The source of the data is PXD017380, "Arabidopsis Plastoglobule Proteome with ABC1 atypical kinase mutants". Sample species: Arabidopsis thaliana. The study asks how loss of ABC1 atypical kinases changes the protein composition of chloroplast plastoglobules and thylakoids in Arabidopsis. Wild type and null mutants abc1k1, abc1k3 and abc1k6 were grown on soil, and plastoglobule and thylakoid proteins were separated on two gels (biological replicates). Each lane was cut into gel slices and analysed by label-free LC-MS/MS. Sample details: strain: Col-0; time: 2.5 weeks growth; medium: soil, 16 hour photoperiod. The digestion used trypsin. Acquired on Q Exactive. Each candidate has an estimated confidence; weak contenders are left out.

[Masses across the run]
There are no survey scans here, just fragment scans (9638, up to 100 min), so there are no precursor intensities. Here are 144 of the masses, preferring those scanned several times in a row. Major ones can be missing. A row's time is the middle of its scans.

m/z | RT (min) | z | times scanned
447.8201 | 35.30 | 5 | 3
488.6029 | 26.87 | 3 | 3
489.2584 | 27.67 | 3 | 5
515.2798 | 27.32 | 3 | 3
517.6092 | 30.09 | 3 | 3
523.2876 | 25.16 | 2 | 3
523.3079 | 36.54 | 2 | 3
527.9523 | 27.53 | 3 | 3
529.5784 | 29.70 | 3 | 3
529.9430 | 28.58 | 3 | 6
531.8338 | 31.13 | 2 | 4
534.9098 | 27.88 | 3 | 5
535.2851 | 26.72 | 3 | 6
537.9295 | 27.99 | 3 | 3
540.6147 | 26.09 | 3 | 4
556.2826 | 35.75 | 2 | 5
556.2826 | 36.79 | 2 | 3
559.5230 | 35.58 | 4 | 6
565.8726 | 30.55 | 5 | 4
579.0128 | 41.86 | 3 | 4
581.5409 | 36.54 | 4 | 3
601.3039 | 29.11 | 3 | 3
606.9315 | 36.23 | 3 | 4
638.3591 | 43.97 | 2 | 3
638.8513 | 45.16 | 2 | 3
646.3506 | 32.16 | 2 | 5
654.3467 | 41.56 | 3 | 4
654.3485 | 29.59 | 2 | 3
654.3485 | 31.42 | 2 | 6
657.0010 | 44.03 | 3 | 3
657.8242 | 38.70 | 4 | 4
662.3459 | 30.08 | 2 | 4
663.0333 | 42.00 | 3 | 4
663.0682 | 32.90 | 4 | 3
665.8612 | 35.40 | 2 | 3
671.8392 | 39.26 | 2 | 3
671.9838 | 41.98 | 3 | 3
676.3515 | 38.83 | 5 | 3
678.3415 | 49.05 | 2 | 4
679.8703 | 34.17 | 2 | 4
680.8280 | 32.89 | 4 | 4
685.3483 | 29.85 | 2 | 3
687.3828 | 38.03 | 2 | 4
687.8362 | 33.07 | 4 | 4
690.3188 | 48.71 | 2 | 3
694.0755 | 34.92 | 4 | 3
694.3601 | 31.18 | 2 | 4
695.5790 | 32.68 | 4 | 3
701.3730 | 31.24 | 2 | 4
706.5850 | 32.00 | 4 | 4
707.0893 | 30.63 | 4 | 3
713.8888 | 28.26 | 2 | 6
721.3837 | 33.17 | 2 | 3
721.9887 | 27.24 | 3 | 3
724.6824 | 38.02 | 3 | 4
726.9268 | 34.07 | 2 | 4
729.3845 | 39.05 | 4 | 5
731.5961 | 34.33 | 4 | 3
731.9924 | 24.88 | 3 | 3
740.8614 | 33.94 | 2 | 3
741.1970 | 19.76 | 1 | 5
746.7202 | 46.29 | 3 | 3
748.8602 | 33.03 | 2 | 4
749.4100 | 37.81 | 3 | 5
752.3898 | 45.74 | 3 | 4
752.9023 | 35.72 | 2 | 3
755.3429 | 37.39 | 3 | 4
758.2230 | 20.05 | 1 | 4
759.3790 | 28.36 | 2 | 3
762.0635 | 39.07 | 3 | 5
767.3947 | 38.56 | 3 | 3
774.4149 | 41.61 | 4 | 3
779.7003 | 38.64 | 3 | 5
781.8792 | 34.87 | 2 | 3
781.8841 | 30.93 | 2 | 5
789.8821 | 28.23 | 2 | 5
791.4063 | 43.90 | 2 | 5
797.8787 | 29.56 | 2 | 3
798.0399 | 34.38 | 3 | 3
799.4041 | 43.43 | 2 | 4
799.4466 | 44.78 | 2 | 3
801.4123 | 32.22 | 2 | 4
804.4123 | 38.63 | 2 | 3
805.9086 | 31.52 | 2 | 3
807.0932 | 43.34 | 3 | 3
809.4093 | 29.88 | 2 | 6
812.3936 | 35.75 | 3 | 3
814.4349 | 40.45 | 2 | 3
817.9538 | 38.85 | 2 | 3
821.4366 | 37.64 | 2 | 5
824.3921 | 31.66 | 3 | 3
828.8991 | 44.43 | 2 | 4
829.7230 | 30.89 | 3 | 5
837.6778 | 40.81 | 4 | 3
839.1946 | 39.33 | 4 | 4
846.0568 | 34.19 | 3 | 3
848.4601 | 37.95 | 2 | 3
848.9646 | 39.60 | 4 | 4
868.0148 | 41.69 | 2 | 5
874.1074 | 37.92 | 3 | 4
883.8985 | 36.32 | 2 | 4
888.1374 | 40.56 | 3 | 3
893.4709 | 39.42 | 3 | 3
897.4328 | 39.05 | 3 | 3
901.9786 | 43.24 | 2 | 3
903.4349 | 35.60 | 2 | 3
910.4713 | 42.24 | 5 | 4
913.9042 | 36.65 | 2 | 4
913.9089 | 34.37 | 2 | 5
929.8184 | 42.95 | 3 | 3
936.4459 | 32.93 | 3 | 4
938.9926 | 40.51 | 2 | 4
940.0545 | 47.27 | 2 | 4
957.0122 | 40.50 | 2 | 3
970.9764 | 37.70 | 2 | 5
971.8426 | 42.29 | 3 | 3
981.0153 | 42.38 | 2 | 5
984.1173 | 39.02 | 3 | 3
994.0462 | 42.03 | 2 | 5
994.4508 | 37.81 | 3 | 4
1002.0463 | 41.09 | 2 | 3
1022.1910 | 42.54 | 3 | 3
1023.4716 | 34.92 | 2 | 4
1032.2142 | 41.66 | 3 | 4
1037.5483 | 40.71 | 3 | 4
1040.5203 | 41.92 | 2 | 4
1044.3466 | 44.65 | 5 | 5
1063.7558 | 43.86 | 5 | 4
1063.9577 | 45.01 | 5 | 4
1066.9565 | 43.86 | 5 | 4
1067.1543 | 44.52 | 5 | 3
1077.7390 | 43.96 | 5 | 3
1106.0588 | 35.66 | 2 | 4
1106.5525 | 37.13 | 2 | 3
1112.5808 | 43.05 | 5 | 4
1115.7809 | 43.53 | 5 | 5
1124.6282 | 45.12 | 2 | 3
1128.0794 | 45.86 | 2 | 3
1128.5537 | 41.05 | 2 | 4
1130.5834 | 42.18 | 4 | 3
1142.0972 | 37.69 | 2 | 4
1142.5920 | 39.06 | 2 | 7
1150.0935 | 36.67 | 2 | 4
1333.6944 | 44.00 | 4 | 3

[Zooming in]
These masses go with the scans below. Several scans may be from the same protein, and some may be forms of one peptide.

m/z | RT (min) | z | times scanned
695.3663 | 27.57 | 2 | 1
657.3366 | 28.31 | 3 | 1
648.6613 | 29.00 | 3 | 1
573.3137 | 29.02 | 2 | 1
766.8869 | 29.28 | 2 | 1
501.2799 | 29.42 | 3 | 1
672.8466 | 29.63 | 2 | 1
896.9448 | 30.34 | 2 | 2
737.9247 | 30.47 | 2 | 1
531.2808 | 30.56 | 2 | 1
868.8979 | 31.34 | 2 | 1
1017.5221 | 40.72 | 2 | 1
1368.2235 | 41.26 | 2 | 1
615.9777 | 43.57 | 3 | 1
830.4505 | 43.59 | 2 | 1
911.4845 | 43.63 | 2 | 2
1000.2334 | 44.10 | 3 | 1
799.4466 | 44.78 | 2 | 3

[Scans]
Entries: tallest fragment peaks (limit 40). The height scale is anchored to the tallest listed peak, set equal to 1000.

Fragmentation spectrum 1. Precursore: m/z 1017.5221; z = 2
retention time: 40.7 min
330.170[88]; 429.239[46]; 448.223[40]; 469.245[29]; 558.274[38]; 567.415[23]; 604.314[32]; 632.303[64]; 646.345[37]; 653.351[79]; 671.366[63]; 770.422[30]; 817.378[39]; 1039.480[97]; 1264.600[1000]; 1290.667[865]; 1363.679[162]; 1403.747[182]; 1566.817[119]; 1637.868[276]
Ion assignments: y3 at 448.22, y10 at 1039.48, y12 at 1264.60, y13 at 1363.68, b3 at 330.17, b4 at 429.24, b6 at 671.37, b7 at 770.42, b6-H2O at 653.35
Proposed peptide: TLDVLEVPQGSGSGFVWDK (90%)
From: Protease Do-like 1, chloroplastic (DEGP1, O22609)

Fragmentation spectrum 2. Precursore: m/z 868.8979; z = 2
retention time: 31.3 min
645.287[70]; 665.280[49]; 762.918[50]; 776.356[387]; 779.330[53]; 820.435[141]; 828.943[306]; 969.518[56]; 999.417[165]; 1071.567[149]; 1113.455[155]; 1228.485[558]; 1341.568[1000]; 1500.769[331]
Ion assignments: y5 at 665.28, y6 at 779.33, y8 at 999.42, y9 at 1113.46, y10 at 1228.49, y11 at 1341.57, y13^2 at 776.36
Proposed peptide: NAPILDNGYNEEEMK (99%)
From: aspartate-semialdehyde dehydrogenase (Q9LQU9)

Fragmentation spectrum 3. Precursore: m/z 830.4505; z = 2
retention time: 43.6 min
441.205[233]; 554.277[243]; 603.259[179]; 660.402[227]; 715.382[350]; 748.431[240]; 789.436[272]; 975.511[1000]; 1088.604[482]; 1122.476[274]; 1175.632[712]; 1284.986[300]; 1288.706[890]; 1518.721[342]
Ion assignments: y6 at 660.40, y7 at 789.44, y8 at 975.51, y9 at 1088.60, y10 at 1175.63, y11 at 1288.71, b5-H2O at 554.28
Proposed peptide: EEILSIWETADIIK (90%)
From: Probable fructokinase-6, chloroplastic (At1g66430, Q9C524)

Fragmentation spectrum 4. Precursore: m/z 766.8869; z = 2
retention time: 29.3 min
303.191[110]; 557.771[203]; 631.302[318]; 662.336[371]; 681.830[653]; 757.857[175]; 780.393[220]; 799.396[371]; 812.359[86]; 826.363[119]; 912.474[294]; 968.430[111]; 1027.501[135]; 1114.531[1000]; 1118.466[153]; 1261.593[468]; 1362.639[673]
Ion assignments: y6 at 662.34, y7 at 799.40, y8 at 912.47, y9 at 1027.50, y10 at 1114.53, y10^2 at 557.77, y11 at 1261.59, y11^2 at 631.30, y12 at 1362.64, y12^2 at 681.83
Proposed peptide: AVTFSDLHTEEGVK (99%)
From: Elongation factor 1-beta 2 (At5g19510, Q9SCX3)

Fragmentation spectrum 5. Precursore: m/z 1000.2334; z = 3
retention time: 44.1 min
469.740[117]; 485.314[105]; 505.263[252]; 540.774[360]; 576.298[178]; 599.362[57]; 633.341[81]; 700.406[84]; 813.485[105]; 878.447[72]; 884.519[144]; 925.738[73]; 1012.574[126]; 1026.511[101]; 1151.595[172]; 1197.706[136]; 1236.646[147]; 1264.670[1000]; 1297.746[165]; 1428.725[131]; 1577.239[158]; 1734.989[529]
Ion assignments: y5 at 485.31, y6 at 599.36, y7 at 700.41, y8 at 813.49, y9 at 884.52, y10 at 1012.57, y13 at 1297.75, y18 at 1734.99, b9^2 at 469.74, b10^2 at 505.26, b11^2 at 540.77, b12 at 1151.60, b12^2 at 576.30, b13 at 1264.67
Proposed peptide: RPQEVGAAEAAALPVAGLTALQALTNPAGLK (90%)
From: Chloroplast envelope quinone oxidoreductase homolog (CEQORH, Q9SV68)

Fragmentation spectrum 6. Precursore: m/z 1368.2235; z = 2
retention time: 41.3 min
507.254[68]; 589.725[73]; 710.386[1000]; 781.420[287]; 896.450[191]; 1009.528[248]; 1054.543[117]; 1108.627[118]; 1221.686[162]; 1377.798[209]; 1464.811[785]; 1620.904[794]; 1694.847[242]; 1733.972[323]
Ion assignments: y8 at 710.39, y9 at 781.42, y10 at 896.45, y11 at 1009.53, y13 at 1221.69, y16 at 1464.81, y18 at 1620.90, y19 at 1733.97, internal PPSGPA at 507.25
Proposed peptide: FAPDQSVEQLGVSGVLVLDAPPSGPAGK (90%)
From: Protease Do-like 1, chloroplastic (DEGP1, O22609)

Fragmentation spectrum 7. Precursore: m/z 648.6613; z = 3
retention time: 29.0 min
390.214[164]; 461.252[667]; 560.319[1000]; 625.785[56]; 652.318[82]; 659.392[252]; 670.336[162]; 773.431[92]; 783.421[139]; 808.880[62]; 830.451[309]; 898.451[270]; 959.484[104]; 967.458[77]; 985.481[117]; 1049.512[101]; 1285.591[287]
Ion assignments: y4 at 390.21, y5 at 461.25, y6 at 560.32, y7 at 659.39, y8 at 773.43, y9 at 830.45, y10 at 959.48, b7 at 670.34, b8 at 783.42, b9 at 898.45, b10 at 985.48, b13 at 1285.59, b7-H2O at 652.32, b10-H2O at 967.46
Proposed peptide: VFHAGTGLDSEGNVVATGGR (99%)
From: Phosphoribosylamine--glycine ligase, chloroplastic (PUR2, P52420)

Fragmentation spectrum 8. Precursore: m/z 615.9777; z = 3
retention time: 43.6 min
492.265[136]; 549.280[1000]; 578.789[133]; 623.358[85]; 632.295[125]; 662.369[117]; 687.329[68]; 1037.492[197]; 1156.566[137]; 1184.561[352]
Ion assignments: y4 at 492.27, y5 at 549.28, y6 at 662.37, y11^2 at 632.30, b10 at 1037.49, b11 at 1184.56, a11 at 1156.57
Proposed peptide: GAELVLFPEGFIGGYPR with an aluminium ion in place of three protons (+23.958 Da) (unlocalised) (40%); alternatively other (60%)
From: Nitrilase 1 (NIT1, P32961), if the peptide is right

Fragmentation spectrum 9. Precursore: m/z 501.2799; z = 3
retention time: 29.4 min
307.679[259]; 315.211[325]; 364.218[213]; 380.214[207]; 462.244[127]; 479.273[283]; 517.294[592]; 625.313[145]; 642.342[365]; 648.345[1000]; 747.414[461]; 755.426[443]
Ion assignments: y6 at 648.35, y7 at 747.41, b4 at 479.27, b5 at 642.34, b6 at 755.43, b5-NH3 at 625.31
Proposed peptide: KNHVYLVMGAIEK (90%)
From: Nitrilase 1 (NIT1, P32961)

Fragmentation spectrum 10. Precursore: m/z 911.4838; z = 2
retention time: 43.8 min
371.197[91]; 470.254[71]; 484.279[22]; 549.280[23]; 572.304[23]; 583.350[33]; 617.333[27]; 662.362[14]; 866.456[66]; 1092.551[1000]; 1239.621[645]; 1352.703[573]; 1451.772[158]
Ion assignments: y5 at 549.28, y6 at 662.36, y8 at 866.46, y10 at 1092.55, y11 at 1239.62, y12 at 1352.70, y13 at 1451.77, b4 at 371.20, b6 at 583.35
Proposed peptide: GAELVLFPEGFIGGYPR (90%)
From: Nitrilase 1 (NIT1, P32961)

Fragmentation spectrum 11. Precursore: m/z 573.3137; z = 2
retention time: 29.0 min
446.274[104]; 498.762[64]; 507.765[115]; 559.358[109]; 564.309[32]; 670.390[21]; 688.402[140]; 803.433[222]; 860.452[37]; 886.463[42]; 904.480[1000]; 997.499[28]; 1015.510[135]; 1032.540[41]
Ion assignments: y4 at 446.27, y5 at 559.36, y6 at 688.40, y7 at 803.43, y8 at 904.48, y9 at 1032.54, y6-H2O at 670.39, y8-H2O at 886.46, y9-NH3 at 1015.51, y9-H2O^2 at 507.77, p-H2O^2 at 564.31
Proposed peptide: LQTDELATVR (99%)
From: Protease Do-like 1, chloroplastic (DEGP1, O22609)

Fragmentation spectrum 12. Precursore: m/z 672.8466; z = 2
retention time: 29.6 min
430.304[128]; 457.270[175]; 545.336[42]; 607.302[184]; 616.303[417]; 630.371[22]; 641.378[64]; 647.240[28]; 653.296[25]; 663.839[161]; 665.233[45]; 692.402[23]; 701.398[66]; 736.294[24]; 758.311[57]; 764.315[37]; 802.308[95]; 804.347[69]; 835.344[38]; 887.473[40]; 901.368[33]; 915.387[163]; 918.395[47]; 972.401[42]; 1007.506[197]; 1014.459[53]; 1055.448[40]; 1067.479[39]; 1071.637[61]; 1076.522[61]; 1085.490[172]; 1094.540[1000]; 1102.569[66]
Ion assignments: y4 at 430.30, y5 at 545.34, y6 at 692.40, y9 at 1007.51, y10 at 1094.54, y11^2 at 616.30, b6 at 653.30, b8 at 915.39, b9 at 1014.46, b10 at 1085.49, y10-H2O at 1076.52, y11-H2O^2 at 607.30, b10-H2O at 1067.48, p-H2O^2 at 663.84
Proposed peptide: IHSGEEFDVALK (99%)
From: Thioredoxin-like protein CDSP32, chloroplastic (CDSP32, Q9SGS4)

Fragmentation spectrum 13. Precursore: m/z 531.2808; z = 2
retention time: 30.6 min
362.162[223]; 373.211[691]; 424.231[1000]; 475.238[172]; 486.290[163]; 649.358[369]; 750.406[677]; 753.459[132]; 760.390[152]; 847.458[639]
Ion assignments: y3 at 373.21, y4 at 486.29, y5 at 649.36, y6 at 750.41, y7 at 847.46, y7^2 at 424.23
Proposed peptide: DVPTYLPEK (99%)
From: Porphobilinogen deaminase, chloroplastic (HEMC, Q43316)

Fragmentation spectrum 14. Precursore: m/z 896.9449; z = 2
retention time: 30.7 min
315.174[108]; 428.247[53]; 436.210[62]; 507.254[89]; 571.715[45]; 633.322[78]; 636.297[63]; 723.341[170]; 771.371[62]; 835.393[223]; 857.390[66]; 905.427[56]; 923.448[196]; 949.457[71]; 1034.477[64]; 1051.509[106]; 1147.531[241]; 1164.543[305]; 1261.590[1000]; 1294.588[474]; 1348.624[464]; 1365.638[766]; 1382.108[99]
Ion assignments: no ion series assigned
Proposed peptide: unidentified

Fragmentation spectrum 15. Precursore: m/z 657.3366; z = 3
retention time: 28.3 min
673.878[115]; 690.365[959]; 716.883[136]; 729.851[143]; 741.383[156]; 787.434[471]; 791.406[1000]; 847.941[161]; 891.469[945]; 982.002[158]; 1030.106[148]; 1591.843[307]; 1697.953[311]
Ion assignments: y7 at 787.43, y12^2 at 690.37, y14^2 at 791.41, y15^2 at 847.94, y16^2 at 891.47
Proposed peptide: STSISDPTHEKPGPEFLK (90%)
From: Protein MITOFERRINLIKE 1, chloroplastic (MFL1, Q9FHX2)

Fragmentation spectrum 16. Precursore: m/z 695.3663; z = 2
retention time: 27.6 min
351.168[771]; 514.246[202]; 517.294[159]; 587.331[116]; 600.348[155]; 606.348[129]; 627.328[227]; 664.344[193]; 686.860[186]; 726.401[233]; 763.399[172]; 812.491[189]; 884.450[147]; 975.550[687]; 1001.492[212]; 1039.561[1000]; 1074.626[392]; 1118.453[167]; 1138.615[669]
Ion assignments: y5 at 517.29, y6 at 664.34, y7 at 763.40, y9 at 1039.56, y10 at 1138.62, b4 at 514.25, b5 at 627.33, b6 at 726.40, b9 at 1001.49, y8-CH4SO at 812.49, y9-CH4SO at 975.55, y10-CH4SO at 1074.63, p-NH3^2 at 686.86
Proposed peptide: NHVYLVM[Oxidation]GAIEK (99%)
From: Nitrilase 1 (NIT1, P32961)

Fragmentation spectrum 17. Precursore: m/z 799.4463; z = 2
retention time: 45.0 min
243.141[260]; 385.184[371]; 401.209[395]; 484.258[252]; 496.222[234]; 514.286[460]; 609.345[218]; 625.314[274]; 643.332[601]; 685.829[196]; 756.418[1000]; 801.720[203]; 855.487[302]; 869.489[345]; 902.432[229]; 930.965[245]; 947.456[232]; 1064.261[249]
Ion assignments: b4 at 401.21, b5 at 514.29, b7 at 756.42, b8 at 869.49, internal ANAQ at 385.18
Proposed peptide: ITGEILEIVAGANAQV (75%); alternatively other (25%)
From: ATP synthase gamma chain 1, chloroplastic (ATPC1, Q01908), if the peptide is right

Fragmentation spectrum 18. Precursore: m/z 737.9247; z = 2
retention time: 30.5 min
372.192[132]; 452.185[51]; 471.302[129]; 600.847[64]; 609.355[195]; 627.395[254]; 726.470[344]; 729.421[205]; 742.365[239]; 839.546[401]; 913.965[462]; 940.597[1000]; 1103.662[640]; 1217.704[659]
Ion assignments: y6 at 627.40, y7 at 726.47, y8 at 839.55, y9 at 940.60, y10 at 1103.66, y11 at 1217.70, y11^2 at 609.36, b4 at 372.19, y11-NH3^2 at 600.85
Proposed peptide: SGINYTIVRPGGLK (90%)
From: Uncharacterized protein At2g34460, chloroplastic (At2g34460, Q8H124)

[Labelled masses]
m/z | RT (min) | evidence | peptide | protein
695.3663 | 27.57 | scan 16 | NHVYLVM[Oxidation]GAIEK | NIT1
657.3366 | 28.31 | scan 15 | STSISDPTHEKPGPEFLK | MFL1
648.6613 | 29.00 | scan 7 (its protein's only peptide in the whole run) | VFHAGTGLDSEGNVVATGGR | PUR2 (rests on one peptide)
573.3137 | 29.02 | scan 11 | LQTDELATVR | DEGP1
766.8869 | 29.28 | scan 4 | AVTFSDLHTEEGVK | At5g19510
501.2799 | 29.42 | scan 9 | KNHVYLVMGAIEK | NIT1
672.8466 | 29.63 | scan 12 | IHSGEEFDVALK | CDSP32
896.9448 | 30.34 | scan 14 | unlabelled | -
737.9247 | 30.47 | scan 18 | SGINYTIVRPGGLK | At2g34460
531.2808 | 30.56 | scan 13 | DVPTYLPEK | HEMC
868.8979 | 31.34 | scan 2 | NAPILDNGYNEEEMK | aspartate-semialdehyde dehydrogenase (Q9LQU9)
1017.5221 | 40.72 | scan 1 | TLDVLEVPQGSGSGFVWDK | DEGP1
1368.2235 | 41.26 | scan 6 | FAPDQSVEQLGVSGVLVLDAPPSGPAGK | DEGP1
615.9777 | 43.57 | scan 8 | GAELVLFPEGFIGGYPR and an aluminium ion in place of three protons (+23.958 Da), position not fixed by the fragments (only a guess) | NIT1, if the peptide is right
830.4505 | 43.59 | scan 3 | EEILSIWETADIIK | At1g66430
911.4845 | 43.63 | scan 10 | GAELVLFPEGFIGGYPR | NIT1
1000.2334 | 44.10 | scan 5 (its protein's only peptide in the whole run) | RPQEVGAAEAAALPVAGLTALQALTNPAGLK | CEQORH (rests on one peptide)
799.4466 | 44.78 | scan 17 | ITGEILEIVAGANAQV (uncertain) | ATPC1, if the peptide is right

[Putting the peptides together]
- Scans 1, 6 and 11: 3 peptides of Protease Do-like 1, chloroplastic (DEGP1, O22609). These scans cover residues 114-123, 146-164 and 341-368 of its 439 residues.
- Scans 9, 10 and 16: 3 peptides of Nitrilase 1 (NIT1, P32961). These scans cover residues 57-73 and 116-128 of its 346 residues. Scan 8 may belong here too.